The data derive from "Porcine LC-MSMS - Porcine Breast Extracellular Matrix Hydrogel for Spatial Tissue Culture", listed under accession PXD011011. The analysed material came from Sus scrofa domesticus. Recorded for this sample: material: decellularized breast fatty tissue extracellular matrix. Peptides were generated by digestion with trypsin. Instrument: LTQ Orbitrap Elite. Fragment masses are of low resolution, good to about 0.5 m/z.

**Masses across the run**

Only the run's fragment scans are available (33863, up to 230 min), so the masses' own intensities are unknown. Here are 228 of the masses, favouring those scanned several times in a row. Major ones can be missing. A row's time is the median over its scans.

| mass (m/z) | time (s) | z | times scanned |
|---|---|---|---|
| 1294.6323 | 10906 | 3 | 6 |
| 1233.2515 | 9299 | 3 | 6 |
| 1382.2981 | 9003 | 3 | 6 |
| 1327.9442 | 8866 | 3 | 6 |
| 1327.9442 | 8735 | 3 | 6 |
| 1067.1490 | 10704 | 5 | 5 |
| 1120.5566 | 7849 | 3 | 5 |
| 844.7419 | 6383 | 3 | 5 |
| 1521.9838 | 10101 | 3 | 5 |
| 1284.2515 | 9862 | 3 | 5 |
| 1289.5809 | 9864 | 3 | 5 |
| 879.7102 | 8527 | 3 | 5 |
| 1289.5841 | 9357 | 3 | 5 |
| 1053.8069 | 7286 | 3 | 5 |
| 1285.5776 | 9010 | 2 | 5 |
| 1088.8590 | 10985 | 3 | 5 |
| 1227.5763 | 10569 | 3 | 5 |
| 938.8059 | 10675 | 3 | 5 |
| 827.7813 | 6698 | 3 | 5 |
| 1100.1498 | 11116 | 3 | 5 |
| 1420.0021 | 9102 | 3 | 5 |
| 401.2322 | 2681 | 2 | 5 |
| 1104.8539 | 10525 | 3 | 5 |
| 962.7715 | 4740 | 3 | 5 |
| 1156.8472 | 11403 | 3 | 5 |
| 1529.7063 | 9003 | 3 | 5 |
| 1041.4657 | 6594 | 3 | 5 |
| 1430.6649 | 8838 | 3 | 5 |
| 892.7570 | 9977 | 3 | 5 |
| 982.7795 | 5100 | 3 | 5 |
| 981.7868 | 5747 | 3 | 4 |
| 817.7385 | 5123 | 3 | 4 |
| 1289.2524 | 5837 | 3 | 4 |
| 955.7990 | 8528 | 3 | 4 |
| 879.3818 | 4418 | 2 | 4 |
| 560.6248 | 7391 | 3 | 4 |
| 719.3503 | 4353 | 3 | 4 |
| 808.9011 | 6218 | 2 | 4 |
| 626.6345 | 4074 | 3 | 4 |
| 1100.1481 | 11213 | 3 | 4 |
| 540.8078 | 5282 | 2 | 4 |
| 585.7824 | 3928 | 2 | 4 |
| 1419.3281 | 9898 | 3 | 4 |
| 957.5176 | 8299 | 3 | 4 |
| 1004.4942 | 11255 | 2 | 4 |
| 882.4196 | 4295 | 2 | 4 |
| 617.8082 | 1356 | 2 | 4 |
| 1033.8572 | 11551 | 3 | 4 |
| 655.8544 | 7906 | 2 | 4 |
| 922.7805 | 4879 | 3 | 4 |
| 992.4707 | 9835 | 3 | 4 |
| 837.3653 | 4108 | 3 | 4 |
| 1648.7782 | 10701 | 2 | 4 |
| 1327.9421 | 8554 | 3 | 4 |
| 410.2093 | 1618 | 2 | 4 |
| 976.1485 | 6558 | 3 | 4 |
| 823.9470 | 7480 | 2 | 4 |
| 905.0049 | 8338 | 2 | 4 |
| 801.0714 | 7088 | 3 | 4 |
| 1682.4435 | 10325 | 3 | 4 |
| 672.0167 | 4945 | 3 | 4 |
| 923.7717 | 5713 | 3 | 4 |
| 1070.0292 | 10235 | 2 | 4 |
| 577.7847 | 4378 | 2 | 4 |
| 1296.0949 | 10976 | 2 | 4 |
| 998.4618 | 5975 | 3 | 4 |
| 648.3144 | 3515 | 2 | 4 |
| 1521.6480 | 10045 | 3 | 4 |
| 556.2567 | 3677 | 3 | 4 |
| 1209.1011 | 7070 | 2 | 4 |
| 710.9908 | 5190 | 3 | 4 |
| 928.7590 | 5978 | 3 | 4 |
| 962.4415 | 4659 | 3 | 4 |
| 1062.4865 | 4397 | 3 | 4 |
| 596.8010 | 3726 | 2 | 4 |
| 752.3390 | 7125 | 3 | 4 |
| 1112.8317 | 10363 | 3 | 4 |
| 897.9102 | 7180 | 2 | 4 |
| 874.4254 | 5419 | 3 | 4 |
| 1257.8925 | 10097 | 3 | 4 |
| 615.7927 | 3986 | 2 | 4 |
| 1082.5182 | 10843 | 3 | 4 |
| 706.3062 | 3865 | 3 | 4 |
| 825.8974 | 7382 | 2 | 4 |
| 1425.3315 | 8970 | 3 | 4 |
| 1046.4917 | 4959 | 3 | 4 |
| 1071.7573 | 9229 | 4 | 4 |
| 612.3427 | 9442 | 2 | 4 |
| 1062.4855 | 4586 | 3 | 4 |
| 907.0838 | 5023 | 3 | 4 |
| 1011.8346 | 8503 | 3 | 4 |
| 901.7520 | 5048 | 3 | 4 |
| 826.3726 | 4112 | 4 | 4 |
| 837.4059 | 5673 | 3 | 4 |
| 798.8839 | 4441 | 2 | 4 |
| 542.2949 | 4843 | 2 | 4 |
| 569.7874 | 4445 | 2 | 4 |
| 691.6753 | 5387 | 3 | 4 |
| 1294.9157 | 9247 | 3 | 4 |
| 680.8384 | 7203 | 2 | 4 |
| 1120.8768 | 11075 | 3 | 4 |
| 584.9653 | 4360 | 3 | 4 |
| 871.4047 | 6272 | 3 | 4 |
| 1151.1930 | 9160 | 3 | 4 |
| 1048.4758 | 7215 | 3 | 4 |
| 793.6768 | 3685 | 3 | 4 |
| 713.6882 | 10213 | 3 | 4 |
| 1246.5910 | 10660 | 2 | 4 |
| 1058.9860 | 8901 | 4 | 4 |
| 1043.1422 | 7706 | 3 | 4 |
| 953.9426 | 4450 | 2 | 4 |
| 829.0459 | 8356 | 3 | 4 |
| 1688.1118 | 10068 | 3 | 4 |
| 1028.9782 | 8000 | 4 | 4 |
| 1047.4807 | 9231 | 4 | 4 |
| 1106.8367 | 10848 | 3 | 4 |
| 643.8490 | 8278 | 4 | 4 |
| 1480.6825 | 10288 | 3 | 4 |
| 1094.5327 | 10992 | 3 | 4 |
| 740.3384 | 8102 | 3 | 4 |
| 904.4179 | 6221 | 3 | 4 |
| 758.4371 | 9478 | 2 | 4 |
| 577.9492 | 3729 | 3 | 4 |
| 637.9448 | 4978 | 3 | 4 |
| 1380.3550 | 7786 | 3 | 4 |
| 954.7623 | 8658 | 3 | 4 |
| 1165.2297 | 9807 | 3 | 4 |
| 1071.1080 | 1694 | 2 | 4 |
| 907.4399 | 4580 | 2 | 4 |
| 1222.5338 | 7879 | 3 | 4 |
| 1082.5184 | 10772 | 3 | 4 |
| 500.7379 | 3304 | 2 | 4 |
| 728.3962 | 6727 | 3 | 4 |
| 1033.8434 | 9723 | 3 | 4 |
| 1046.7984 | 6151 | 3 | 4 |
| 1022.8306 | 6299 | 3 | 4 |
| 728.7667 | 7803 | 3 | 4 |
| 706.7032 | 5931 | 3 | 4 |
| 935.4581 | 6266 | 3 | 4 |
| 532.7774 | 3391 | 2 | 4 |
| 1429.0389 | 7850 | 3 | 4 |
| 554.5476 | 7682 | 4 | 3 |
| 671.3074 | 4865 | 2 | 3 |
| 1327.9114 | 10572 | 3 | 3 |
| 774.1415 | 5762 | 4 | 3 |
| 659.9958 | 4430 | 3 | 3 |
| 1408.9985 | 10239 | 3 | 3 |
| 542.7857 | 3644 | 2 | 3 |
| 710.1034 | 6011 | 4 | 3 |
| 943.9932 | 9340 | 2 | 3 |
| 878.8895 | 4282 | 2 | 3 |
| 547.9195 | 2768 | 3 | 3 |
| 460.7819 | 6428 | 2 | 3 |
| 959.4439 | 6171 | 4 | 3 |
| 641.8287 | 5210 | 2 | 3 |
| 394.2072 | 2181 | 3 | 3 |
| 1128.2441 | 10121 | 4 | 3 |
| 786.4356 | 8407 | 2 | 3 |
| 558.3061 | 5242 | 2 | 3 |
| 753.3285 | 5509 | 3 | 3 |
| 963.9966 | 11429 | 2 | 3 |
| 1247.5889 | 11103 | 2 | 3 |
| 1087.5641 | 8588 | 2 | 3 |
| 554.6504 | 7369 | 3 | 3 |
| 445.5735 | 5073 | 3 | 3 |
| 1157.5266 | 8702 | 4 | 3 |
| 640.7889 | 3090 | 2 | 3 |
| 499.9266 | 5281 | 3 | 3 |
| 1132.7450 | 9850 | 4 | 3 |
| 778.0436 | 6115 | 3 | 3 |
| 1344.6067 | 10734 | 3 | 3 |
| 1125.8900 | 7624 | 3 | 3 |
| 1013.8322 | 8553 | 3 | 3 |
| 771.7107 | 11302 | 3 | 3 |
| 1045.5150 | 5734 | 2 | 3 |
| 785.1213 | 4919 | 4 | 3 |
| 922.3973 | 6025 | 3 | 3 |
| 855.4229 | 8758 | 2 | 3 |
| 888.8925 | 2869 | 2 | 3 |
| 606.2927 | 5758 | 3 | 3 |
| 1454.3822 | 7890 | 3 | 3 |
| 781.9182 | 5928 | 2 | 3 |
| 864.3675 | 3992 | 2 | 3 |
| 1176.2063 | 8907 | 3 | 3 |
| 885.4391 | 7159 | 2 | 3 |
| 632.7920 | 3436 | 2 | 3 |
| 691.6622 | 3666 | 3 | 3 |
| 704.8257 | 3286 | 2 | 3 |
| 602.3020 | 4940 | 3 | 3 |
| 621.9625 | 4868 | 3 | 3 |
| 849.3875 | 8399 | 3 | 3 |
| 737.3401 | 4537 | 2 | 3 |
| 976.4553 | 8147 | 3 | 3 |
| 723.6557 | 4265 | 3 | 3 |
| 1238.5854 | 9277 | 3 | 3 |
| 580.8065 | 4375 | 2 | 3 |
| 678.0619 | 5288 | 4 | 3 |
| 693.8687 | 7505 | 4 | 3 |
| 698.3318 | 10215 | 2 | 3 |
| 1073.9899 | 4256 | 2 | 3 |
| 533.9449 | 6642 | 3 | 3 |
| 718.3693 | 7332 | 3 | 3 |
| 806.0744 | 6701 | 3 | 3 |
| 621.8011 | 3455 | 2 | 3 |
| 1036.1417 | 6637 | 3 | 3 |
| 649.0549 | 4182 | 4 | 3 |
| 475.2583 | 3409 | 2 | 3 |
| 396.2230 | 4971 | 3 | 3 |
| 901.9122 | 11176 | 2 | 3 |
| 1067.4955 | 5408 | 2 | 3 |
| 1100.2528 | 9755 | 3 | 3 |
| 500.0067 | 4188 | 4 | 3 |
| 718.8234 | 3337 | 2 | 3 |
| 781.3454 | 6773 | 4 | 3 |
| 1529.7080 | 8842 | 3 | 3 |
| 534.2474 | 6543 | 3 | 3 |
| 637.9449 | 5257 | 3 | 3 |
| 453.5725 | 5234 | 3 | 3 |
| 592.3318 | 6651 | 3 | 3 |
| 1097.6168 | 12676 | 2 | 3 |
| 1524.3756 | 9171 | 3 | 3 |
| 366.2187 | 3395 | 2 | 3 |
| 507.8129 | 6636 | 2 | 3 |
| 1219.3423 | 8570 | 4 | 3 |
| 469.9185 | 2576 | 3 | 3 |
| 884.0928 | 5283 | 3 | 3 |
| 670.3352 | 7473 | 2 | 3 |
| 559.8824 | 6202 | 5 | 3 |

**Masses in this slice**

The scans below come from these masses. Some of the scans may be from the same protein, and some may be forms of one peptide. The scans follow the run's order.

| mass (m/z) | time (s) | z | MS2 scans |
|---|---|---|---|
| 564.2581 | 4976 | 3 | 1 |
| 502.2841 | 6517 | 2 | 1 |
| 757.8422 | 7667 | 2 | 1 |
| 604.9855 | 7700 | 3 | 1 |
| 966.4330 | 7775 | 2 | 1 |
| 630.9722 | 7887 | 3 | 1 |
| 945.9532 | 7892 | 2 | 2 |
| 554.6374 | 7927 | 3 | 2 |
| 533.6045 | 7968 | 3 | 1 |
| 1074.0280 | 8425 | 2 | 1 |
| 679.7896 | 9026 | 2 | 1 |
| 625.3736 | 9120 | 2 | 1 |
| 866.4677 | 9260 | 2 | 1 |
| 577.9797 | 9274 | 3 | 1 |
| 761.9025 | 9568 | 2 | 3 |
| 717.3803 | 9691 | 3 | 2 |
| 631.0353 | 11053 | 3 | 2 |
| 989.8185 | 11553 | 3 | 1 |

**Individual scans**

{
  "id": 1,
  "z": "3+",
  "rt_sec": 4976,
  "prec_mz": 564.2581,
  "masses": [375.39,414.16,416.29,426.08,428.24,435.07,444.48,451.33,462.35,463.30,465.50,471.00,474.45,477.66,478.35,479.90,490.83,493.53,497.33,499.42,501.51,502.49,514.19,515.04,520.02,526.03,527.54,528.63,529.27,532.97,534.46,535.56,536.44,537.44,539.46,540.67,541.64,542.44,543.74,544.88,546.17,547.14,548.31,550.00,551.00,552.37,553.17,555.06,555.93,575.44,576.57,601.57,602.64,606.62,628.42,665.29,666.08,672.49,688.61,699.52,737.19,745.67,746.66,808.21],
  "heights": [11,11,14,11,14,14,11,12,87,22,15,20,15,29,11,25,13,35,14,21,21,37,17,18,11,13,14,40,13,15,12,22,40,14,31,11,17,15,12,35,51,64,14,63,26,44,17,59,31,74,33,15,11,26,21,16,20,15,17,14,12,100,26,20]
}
Best candidate: SNC[Carbamidomethyl]C[Carbamidomethyl]QHDTILSLSR, probability 0.98
Peak annotations: 375.39 is y3 | 462.35 is y4 | 575.44 is y5 | 688.61 is y6 | 665.29 is y11++ | 745.67 is y12++ | 502.49 is b8++ | 463.30 is y4 isotope | 576.57 is y5 isotope

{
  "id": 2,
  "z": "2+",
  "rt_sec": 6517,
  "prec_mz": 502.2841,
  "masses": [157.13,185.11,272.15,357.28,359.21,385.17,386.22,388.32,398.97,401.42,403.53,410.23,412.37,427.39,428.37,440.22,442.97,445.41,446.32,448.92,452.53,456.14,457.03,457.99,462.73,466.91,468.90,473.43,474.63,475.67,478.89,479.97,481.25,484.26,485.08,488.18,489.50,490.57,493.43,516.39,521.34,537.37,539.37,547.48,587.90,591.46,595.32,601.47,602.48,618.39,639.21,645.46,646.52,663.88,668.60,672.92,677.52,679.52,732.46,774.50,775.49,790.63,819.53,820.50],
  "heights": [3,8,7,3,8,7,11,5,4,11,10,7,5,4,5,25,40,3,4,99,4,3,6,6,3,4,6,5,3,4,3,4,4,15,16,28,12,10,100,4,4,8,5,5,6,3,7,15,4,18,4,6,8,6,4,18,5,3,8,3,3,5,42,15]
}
Best candidate: LASMLEALR, probability 0.99
Peak annotations: 359.21 is y3 | 488.18 is y4 | 601.47 is y5 | 732.46 is y6 | 819.53 is y7 | 185.11 is b2 | 272.15 is b3 | 516.39 is b5 | 645.46 is b6 | 401.42 is y7-H2O++ | 385.17 is b4-H2O | 493.43 is prec-H2O++ | 602.48 is y5 isotope | 820.50 is y7 isotope

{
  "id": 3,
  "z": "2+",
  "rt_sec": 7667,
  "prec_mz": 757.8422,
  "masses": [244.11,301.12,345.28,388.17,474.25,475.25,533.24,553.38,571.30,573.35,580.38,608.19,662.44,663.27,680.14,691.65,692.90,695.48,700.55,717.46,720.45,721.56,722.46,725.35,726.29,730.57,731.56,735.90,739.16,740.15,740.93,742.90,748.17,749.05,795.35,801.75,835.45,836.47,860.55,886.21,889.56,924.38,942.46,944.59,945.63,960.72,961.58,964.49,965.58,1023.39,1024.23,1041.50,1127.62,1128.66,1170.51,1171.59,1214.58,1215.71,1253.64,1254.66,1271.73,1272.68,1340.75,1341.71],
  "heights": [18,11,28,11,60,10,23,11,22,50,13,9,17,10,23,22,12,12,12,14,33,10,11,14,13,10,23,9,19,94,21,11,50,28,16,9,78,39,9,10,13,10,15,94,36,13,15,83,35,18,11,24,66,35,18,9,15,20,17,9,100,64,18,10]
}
Best candidate: DQGSYEDFVEGLR, probability 0.99
Peak annotations: 345.28 is y3 | 474.25 is y4 | 573.35 is y5 | 720.45 is y6 | 835.45 is y7 | 964.49 is y8 | 1127.62 is y9 | 1214.58 is y10 | 1271.73 is y11 | 700.55 is y12++ | 244.11 is b2 | 301.12 is b3 | 388.17 is b4 | 680.14 is b6 | 795.35 is b7 | 942.46 is b8 | 1041.50 is b9 | 1170.51 is b10 | 1253.64 is y11-H2O | 533.24 is b5-H2O | 924.38 is b8-H2O | 1023.39 is b9-H2O | 475.25 is y4 isotope | 721.56 is y6 isotope | 836.47 is y7 isotope | 965.58 is y8 isotope | 1024.23 is b9-H2O isotope | 1128.66 is y9 isotope | 1171.59 is b10 isotope | 1254.66 is y11-H2O isotope | 1272.68 is y11 isotope

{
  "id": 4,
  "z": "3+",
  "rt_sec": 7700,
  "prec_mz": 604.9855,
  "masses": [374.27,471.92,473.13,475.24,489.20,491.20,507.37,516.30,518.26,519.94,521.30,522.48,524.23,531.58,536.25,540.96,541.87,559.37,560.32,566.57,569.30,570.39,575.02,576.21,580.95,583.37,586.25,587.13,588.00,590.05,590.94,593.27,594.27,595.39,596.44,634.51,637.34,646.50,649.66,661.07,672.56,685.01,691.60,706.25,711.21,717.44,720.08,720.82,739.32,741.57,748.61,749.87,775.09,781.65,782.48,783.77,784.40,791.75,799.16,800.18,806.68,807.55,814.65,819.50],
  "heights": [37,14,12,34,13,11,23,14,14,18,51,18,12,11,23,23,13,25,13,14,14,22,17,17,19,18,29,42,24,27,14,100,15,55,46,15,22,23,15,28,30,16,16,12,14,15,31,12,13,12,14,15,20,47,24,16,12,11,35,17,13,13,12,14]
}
Best candidate: LHTTGYISSAFLFGAAR as its M+1 isotope, probability 0.98
Peak annotations: 374.27 is y4 | 521.30 is y5 | 634.51 is y6 | 570.39 is y11++ | 516.30 is b10++ | 590.05 is b11++ | 646.50 is b12++ | 720.08 is b13++ | 748.61 is b14++ | 819.50 is b16++ | 781.65 is y15++ or y7 | 522.48 is y5 isotope

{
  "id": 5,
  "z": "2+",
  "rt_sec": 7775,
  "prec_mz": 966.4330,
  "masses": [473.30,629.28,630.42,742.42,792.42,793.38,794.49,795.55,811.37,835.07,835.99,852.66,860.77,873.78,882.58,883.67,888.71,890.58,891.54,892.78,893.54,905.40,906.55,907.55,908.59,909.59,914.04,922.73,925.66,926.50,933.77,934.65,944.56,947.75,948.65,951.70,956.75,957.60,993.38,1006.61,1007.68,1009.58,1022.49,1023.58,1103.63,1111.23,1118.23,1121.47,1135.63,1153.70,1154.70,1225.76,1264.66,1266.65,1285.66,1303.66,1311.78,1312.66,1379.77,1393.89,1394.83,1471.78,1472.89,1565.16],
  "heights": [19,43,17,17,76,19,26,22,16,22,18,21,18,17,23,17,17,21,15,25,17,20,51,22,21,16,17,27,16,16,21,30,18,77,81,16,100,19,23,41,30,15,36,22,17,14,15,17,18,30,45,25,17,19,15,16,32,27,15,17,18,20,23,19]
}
Best candidate: ENSEC[Carbamidomethyl]SAFTLYGVYYK as its M+1 isotope, probability 0.99
Peak annotations: 473.30 is y3 | 629.28 is y5 | 792.42 is y6 | 905.40 is y7 | 1006.61 is y8 | 1153.70 is y9 | 1311.78 is y11 | 1471.78 is y12 | 1135.63 is y9-H2O | 1121.47 is b10-H2O | 1285.66 is b11-NH3 | 956.75 is prec-H2O++ | 630.42 is y5 isotope | 793.38 is y6 isotope | 1007.68 is y8 isotope | 1312.66 is y11 isotope

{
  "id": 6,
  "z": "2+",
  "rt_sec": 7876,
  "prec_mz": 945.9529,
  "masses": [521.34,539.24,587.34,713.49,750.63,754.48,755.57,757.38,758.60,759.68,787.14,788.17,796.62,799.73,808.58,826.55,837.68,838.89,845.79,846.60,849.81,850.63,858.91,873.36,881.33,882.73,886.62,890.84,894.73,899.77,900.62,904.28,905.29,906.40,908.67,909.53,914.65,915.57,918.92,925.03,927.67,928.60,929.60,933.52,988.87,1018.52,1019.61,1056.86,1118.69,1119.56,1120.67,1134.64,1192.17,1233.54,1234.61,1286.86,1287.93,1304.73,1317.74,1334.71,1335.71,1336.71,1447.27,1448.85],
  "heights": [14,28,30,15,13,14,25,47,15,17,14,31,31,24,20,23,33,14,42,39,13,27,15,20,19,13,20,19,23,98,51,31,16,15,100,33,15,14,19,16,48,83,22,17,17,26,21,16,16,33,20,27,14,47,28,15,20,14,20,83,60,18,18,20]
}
Best candidate: SLVGSITNTNFGIC[Carbamidomethyl]HDVG, probability 0.99
Peak annotations: 587.34 is y5 | 757.38 is y7 | 904.28 is y8 | 1018.52 is y9 | 1119.56 is y10 | 1233.54 is y11 | 1334.71 is y12 | 796.62 is y15++ | 1134.64 is b11 | 1304.73 is b13 | 908.67 is b17++ | 754.48 is b8-H2O | 905.29 is y8 isotope | 1019.61 is y9 isotope | 1120.67 is y10 isotope | 1234.61 is y11 isotope | 1335.71 is y12 isotope

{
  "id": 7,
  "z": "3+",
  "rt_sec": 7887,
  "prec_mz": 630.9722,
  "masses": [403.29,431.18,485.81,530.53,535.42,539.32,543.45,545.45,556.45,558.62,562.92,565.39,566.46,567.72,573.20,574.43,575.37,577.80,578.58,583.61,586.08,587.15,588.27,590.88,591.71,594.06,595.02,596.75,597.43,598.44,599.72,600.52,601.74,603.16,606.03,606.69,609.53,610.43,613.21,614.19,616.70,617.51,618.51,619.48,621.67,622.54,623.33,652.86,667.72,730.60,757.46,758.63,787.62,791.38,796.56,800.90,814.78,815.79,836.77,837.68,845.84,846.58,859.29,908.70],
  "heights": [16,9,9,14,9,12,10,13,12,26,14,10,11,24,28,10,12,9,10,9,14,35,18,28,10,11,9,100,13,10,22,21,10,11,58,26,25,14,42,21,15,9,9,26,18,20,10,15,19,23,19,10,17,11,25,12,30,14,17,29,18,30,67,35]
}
Same neutral mass as scan 6, at another charge and at about the same time. Shared peaks include that scan's b17++, y5, y7 and y15++.
Best candidate: SLVGSITNTNFGIC[Carbamidomethyl]HDVG, probability 0.99
Peak annotations: 587.15 is y5 | 757.46 is y7 | 796.56 is y15++ | 596.75 is b12++ | 652.86 is b13++ | 859.29 is b16++ | 908.70 is b17++ | 588.27 is y5 isotope | 758.63 is y7 isotope

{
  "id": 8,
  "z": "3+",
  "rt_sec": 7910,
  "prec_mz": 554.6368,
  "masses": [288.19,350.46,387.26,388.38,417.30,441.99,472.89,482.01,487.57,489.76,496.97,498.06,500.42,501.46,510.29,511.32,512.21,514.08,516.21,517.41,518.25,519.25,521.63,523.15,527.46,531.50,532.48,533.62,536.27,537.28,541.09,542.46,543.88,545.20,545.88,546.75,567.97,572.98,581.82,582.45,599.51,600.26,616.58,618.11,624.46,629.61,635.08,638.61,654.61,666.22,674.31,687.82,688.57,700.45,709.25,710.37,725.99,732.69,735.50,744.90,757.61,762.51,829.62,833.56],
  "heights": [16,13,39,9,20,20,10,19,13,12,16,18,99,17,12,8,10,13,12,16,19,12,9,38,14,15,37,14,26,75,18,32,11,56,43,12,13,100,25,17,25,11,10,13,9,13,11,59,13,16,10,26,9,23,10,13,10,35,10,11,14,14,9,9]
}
Best candidate: SHYFGGLAETVLVIR, probability 0.99
Peak annotations: 288.19 is y2 | 387.26 is y3 | 500.42 is y4 | 599.51 is y5 | 700.45 is y6 | 829.62 is y7 | 762.51 is b7 | 833.56 is b8 | 417.30 is b8++ | 482.01 is b9++ | 532.48 is b10++ | 581.82 is b11++ | 638.61 is b12++ | 572.98 is b11-H2O++ | 388.38 is y3 isotope | 501.46 is y4 isotope

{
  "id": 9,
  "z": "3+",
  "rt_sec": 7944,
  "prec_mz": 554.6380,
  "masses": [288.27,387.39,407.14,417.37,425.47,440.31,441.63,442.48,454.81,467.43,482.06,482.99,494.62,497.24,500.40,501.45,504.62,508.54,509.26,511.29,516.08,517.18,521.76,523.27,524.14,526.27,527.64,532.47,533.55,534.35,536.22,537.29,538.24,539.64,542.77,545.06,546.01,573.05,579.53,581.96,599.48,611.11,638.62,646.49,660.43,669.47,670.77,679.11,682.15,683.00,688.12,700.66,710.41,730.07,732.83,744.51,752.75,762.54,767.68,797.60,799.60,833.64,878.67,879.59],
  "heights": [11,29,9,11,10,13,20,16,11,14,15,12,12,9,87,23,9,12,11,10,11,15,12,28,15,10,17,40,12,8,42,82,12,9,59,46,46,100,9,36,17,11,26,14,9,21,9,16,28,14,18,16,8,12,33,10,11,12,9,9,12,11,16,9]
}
The same precursor as scan 8. Shared peaks include scan 8's b9++, b10++, b11++, y2, y3, y4, y5 and y6.
Best candidate: SHYFGGLAETVLVIR, probability 0.99
Peak annotations: 288.27 is y2 | 387.39 is y3 | 500.40 is y4 | 599.48 is y5 | 700.66 is y6 | 536.22 is y10++ | 762.54 is b7 | 417.37 is b8++ | 482.06 is b9++ | 532.47 is b10++ | 581.96 is b11++ | 688.12 is b13++ | 573.05 is b11-H2O++ | 744.51 is b14++ or b7-H2O | 501.45 is y4 isotope

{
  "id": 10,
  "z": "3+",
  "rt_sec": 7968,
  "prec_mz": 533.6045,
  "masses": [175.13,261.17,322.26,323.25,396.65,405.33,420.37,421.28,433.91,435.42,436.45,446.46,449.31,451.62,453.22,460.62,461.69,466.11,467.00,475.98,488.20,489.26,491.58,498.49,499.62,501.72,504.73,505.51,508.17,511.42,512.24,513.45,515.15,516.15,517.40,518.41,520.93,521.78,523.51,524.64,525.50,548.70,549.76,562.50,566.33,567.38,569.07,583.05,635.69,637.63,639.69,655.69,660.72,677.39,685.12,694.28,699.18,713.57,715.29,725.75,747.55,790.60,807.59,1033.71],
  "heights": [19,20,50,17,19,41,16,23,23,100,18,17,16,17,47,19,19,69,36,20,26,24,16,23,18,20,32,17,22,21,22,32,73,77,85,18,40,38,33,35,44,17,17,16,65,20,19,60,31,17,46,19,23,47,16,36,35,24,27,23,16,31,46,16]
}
Best candidate: REYLDIDQMIFR, probability 0.99
Peak annotations: 175.13 is y1 | 322.26 is y2 | 435.42 is y3 | 566.33 is y4 | 694.28 is y5 | 405.33 is y6++ | 461.69 is y7++ | 449.31 is b3 | 562.50 is b4 | 677.39 is b5 | 790.60 is b6 | 453.22 is b7++ | 1033.71 is b8 | 517.40 is b8++ | 583.05 is b9++ | 639.69 is b10++ | 421.28 is a3 | 436.45 is y3 isotope | 567.38 is y4 isotope

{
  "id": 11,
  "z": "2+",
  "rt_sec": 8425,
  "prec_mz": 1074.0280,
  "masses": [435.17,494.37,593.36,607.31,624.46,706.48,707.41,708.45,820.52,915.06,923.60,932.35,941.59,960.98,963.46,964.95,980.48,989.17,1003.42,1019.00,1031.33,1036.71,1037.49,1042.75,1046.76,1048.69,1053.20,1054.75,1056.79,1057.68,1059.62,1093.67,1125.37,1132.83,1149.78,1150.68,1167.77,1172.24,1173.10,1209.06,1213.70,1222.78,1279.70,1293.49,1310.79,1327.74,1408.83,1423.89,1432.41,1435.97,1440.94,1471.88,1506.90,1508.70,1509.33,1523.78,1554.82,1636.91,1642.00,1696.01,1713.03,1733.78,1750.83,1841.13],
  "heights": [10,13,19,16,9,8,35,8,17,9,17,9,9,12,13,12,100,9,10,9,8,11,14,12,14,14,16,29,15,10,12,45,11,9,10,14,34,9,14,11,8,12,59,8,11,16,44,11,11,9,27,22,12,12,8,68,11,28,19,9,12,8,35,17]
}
Best candidate: GIIINLDEGELC[Carbamidomethyl]LNSAQC[Carbamidomethyl]K, probability 0.99
Peak annotations: 593.36 is y5 | 707.41 is y6 | 820.52 is y7 | 980.48 is y8 | 1093.67 is y9 | 1222.78 is y10 | 1279.70 is y11 | 1408.83 is y12 | 1523.78 is y13 | 1636.91 is y14 | 1750.83 is y15 | 989.17 is y17++ | 624.46 is b6 | 1054.75 is b10 | 1167.77 is b11 | 1327.74 is b12 | 1440.94 is b13 | 1554.82 is b14 | 1642.00 is b15 | 1713.03 is b16 | 1841.13 is b17 | 963.46 is y8-NH3 | 494.37 is b5-NH3 | 1036.71 is b10-H2O | 1149.78 is b11-H2O | 1150.68 is b11-NH3 | 1310.79 is b12-NH3 | 1423.89 is b13-NH3 | 1696.01 is b16-NH3 | 708.45 is y6 isotope

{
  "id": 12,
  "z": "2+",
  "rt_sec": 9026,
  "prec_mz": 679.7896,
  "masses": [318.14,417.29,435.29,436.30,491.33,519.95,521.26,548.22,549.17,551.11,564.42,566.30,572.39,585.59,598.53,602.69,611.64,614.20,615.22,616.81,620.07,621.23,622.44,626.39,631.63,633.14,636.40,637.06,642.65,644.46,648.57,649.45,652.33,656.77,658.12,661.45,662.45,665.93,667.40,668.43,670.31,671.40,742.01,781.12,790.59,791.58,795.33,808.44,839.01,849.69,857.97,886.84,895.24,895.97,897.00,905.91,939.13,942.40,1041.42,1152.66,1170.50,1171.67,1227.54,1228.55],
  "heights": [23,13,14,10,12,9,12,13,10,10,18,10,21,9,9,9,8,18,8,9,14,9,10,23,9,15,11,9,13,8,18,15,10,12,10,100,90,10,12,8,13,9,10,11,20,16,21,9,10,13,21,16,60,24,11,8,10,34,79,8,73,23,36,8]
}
Relative to scan 3, this peptide measures about 156.11 Da lighter. Recurring here: scan 3's b7, b8, b9 and b10. Shifted by that mass: scan 3's y4 to 318.14 (y3 here), y5 to 417.29 (y4 here), y6 to 564.42 (y5 here), y8 to 808.44 (y7 here).
Best candidate: DQGSYEDFVEGL, probability 0.99
Peak annotations: 318.14 is y3 | 417.29 is y4 | 564.42 is y5 | 808.44 is y7 | 795.33 is b7 | 942.40 is b8 | 1041.42 is b9 | 1170.50 is b10 | 1227.54 is b11 | 652.33 is a6 | 1171.67 is b10 isotope | 1228.55 is b11 isotope

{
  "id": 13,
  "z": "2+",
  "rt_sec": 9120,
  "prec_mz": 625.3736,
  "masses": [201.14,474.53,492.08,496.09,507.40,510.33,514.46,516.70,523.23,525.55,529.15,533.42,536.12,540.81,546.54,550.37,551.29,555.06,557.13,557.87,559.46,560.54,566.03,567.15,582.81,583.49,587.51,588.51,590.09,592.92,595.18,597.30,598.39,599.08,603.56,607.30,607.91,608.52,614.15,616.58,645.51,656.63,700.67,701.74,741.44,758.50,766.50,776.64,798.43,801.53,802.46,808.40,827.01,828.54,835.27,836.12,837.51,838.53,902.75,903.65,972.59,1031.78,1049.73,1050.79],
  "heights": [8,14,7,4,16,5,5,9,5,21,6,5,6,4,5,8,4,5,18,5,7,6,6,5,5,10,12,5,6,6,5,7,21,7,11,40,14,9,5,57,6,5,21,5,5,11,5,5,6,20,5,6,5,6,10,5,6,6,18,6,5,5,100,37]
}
Best candidate: TVFTTLIDVIK, probability 0.99
Peak annotations: 474.53 is y4 | 587.51 is y5 | 700.67 is y6 | 801.53 is y7 | 902.75 is y8 | 1049.73 is y9 | 525.55 is y9++ | 201.14 is b2 | 550.37 is b5 | 776.64 is b7 | 1031.78 is y9-H2O | 516.70 is y9-H2O++ | 645.51 is b6-H2O | 758.50 is b7-H2O | 972.59 is b9-H2O | 616.58 is prec-H2O++ | 588.51 is y5 isotope | 701.74 is y6 isotope | 802.46 is y7 isotope | 903.65 is y8 isotope | 1050.79 is y9 isotope

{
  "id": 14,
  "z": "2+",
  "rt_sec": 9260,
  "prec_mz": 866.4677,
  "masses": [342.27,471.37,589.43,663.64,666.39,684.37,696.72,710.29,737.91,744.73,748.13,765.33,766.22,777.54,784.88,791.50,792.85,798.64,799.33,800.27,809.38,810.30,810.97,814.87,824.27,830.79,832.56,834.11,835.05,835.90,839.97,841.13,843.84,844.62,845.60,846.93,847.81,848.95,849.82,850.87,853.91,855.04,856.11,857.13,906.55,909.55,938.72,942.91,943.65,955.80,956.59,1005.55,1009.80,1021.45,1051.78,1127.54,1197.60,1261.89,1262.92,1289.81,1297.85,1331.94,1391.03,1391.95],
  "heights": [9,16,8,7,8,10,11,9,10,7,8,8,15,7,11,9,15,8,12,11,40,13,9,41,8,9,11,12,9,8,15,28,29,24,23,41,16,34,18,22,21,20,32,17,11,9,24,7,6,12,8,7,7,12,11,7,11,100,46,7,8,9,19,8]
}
Best candidate: NNLEPILEGYISTLR, probability 0.90
Peak annotations: 589.43 is y5 | 809.38 is y7 | 938.72 is y8 | 1051.78 is y9 | 1261.89 is y11 | 1391.03 is y12 | 342.27 is b3 | 471.37 is b4 | 791.50 is y7-H2O | 663.64 is b6-H2O | 777.54 is b7-NH3 | 906.55 is b8-NH3 | 810.30 is y7 isotope | 1262.92 is y11 isotope | 1391.95 is y12 isotope

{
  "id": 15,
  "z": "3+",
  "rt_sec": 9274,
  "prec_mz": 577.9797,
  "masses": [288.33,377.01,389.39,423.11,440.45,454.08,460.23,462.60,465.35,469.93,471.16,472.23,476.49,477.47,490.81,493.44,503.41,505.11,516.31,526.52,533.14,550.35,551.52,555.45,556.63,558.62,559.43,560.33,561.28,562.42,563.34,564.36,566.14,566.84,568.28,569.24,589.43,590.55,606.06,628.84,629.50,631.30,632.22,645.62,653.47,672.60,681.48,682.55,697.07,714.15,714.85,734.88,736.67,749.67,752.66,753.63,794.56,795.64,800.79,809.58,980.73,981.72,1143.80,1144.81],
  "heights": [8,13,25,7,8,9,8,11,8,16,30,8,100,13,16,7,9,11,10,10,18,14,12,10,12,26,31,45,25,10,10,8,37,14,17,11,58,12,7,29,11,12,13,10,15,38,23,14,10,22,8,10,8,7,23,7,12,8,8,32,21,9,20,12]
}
Best candidate: NNLEPILEGYISTLR, probability 0.99
Peak annotations: 288.33 is y2 | 389.39 is y3 | 476.49 is y4 | 589.43 is y5 | 377.01 is y6++ | 469.93 is y8++ | 526.52 is y9++ | 471.16 is b4 | 568.28 is b5 | 681.48 is b6 | 794.56 is b7 | 462.60 is b8++ | 980.73 is b9 | 490.81 is b9++ | 1143.80 is b10 | 628.84 is b11++ | 672.60 is b12++ | 800.79 is y14-H2O++ | 550.35 is b5-H2O | 714.15 is b13-H2O++ | 752.66 is y6 or y13++ | 809.58 is y7 or y14++ | 472.23 is b4 isotope | 477.47 is y4 isotope | 590.55 is y5 isotope | 981.72 is b9 isotope | 1144.81 is b10 isotope

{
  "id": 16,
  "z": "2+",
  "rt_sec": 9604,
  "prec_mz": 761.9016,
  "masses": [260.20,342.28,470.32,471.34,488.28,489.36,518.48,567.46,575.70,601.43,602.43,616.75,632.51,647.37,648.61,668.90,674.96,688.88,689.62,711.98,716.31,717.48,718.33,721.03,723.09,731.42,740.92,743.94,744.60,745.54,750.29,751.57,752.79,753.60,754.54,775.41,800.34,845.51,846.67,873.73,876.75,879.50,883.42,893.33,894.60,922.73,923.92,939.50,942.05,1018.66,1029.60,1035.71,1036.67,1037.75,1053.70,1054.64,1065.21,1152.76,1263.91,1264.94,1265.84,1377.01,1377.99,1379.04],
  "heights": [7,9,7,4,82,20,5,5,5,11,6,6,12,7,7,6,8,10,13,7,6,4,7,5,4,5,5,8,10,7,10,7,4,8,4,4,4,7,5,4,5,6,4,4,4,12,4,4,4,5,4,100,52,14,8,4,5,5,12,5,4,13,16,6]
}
Best candidate: KIEFEQFLPMLQ, probability 0.99
Peak annotations: 260.20 is y2 | 488.28 is y4 | 601.43 is y5 | 876.75 is y7 | 1152.76 is y9 | 518.48 is b4 | 647.37 is b5 | 775.41 is b6 | 922.73 is b7 | 1035.71 is b8 | 1263.91 is b10 | 632.51 is b10++ | 1377.01 is b11 | 470.32 is y4-H2O | 731.42 is y6-NH3 | 1018.66 is b8-NH3 | 894.60 is a7 | 489.36 is y4 isotope | 923.92 is b7 isotope | 1036.67 is b8 isotope | 1264.94 is b10 isotope

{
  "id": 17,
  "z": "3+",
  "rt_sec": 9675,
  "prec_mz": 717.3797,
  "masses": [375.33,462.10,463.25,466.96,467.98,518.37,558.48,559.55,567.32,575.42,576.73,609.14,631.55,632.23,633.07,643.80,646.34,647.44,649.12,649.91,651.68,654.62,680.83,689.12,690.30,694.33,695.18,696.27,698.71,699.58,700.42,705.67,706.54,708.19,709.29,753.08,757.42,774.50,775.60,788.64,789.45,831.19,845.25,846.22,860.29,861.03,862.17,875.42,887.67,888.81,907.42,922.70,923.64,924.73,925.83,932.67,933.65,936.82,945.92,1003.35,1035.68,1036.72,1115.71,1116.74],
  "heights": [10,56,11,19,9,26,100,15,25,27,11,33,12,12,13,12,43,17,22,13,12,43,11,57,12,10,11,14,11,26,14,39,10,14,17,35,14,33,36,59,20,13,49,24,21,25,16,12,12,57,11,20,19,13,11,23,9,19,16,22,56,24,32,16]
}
Relative to scan 16, this peptide measures about 627.33 Da heavier. The peaks in common include that scan's b4, b6 and b8. Moved by the same mass: that scan's y2 to 887.67 (y8 here), y4 to 1115.71 (y10 here).
Best candidate: KIEFEQFLPMLQAISNNK, probability 0.99
Peak annotations: 375.33 is y3 | 575.42 is y5 | 646.34 is y6 | 774.50 is y7 | 887.67 is y8 | 1115.71 is y10 | 558.48 is y10++ | 518.37 is b4 | 775.60 is b6 | 462.10 is b7++ | 1035.68 is b8 | 689.12 is b11++ | 788.64 is b13++ | 845.25 is b14++ | 888.81 is b15++ | 1036.72 is b8 isotope | 1116.74 is y10 isotope

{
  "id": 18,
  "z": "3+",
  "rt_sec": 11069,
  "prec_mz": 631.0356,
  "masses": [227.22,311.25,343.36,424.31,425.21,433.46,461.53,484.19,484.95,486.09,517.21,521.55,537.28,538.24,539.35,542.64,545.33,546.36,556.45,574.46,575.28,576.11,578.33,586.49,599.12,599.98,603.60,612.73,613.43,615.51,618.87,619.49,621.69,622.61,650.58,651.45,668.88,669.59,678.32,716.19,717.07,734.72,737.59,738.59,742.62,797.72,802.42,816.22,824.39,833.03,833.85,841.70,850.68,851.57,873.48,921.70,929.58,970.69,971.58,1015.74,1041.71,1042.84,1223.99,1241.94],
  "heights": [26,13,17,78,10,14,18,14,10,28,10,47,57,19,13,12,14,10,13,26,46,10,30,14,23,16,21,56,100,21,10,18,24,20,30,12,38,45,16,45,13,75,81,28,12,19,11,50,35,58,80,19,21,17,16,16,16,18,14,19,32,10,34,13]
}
Best candidate: LIAYPIAVEALSLIYNK, probability 0.99
Peak annotations: 424.31 is y3 | 537.28 is y4 | 650.58 is y5 | 737.59 is y6 | 850.68 is y7 | 921.70 is y8 | 575.28 is y10++ | 716.19 is y13++ | 797.72 is y14++ | 833.03 is y15++ | 227.22 is b2 | 742.62 is b7 | 841.70 is b8 | 970.69 is b9 | 486.09 is b9++ | 1041.71 is b10 | 521.55 is b10++ | 578.33 is b11++ | 1241.94 is b12 | 621.69 is b12++ | 678.32 is b13++ | 734.72 is b14++ | 816.22 is b15++ | 873.48 is b16++ | 612.73 is b12-H2O++ | 461.53 is y8++ or b4 | 425.21 is y3 isotope | 538.24 is y4 isotope | 651.45 is y5 isotope | 738.59 is y6 isotope | 971.58 is b9 isotope | 1042.84 is b10 isotope

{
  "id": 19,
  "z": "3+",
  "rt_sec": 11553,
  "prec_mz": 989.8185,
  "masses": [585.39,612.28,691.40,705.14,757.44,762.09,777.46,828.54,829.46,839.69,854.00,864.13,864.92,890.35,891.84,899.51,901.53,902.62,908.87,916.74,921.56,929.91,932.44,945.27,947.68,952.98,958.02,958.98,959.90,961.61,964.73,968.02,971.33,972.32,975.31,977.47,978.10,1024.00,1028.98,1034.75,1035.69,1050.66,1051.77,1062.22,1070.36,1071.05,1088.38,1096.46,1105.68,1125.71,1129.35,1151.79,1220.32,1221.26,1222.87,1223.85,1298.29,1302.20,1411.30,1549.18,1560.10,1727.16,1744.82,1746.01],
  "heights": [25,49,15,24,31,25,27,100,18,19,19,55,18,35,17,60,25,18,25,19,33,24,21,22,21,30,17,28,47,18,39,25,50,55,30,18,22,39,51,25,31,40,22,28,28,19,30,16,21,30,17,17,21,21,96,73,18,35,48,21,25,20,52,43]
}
Best candidate: SALM[Oxidation]FNLQEPYFTWPLIAADGGYAFK as its M+1 isotope, probability 0.85
Peak annotations: 585.39 is y5 | 757.44 is y7 | 828.54 is y8 | 899.51 is y9 | 1125.71 is y11 | 1222.87 is y12 | 705.14 is y13++ | 958.98 is y17++ | 1024.00 is y18++ | 1050.66 is b9 | 1744.82 is b14 | 978.10 is b16++ | 1034.75 is b17++ | 1070.36 is b18++ | 1105.68 is b19++ | 1220.32 is b22++ | 901.53 is y16-H2O++ | 864.13 is b14-H2O++ | 921.56 is b8 or b15++ | 829.46 is y8 isotope | 1051.77 is b9 isotope | 1223.85 is y12 isotope | 1746.01 is b14 isotope

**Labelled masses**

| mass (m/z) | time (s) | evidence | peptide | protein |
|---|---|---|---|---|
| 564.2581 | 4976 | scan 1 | SNC[Carbamidomethyl]C[Carbamidomethyl]QHDTILSLSR | CLPS |
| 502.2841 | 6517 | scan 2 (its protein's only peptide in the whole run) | LASMLEALR | CAVIN3 (rests on one peptide) |
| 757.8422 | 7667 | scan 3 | DQGSYEDFVEGLR | Myosin light chain 1/3, skeletal muscle isoform (A0A8D2BMX3) |
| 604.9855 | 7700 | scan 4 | LHTTGYISSAFLFGAAR as its M+1 isotope | Amine oxidase (A0A480YBM4) |
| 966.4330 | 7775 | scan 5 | ENSEC[Carbamidomethyl]SAFTLYGVYYK as its M+1 isotope | CLPS |
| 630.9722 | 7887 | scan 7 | SLVGSITNTNFGIC[Carbamidomethyl]HDVG | CLPS |
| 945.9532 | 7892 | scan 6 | SLVGSITNTNFGIC[Carbamidomethyl]HDVG | CLPS |
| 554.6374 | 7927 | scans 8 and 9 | SHYFGGLAETVLVIR | Amine oxidase (A0A480YBM4) |
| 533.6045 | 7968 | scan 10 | REYLDIDQMIFR | Amine oxidase (A0A480YBM4) |
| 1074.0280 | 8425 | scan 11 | GIIINLDEGELC[Carbamidomethyl]LNSAQC[Carbamidomethyl]K | CLPS |
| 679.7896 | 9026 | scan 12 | DQGSYEDFVEGL | Myosin light chain 1/3, skeletal muscle isoform (A0A8D2BMX3) |
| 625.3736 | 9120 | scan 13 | TVFTTLIDVIK | FRG1 |
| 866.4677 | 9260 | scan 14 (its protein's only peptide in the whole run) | NNLEPILEGYISTLR | IF rod domain-containing protein (A0A8D1UW77) (rests on one peptide) |
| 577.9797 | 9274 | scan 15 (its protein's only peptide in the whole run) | NNLEPILEGYISTLR | IF rod domain-containing protein (A0A8D1UW77) (rests on one peptide) |
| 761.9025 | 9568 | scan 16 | KIEFEQFLPMLQ | Myosin light chain 1/3, skeletal muscle isoform (A0A8D2BMX3) |
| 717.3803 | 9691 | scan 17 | KIEFEQFLPMLQAISNNK | Myosin light chain 1/3, skeletal muscle isoform (A0A8D2BMX3) |
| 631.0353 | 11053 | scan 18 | LIAYPIAVEALSLIYNK | malE |
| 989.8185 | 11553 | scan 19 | SALM[Oxidation]FNLQEPYFTWPLIAADGGYAFK as its M+1 isotope | malE |

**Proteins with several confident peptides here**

- Scans 1, 5, 6, 7 and 11: 4 peptides of Colipase (CLPS, P02703). These scans cover residues 23-55, 62-77 and 91-108 of its 112 residues.
- Scans 3, 12, 16 and 17: 4 peptides of Myosin light chain 1/3, skeletal muscle isoform (A0A8D2BMX3). These scans cover residues 229-259 of its 327 residues.
- Scans 4, 8, 9 and 10: 3 peptides of Amine oxidase (A0A480YBM4). These scans cover residues 226-237, 501-515 and 541-557 of its 815 residues.
- Scans 18 and 19: 2 peptides of Maltose/maltodextrin-binding periplasmic protein (malE, P0AEX9, Escherichia coli). These scans cover residues 129-145 and 171-196 of its 396 residues.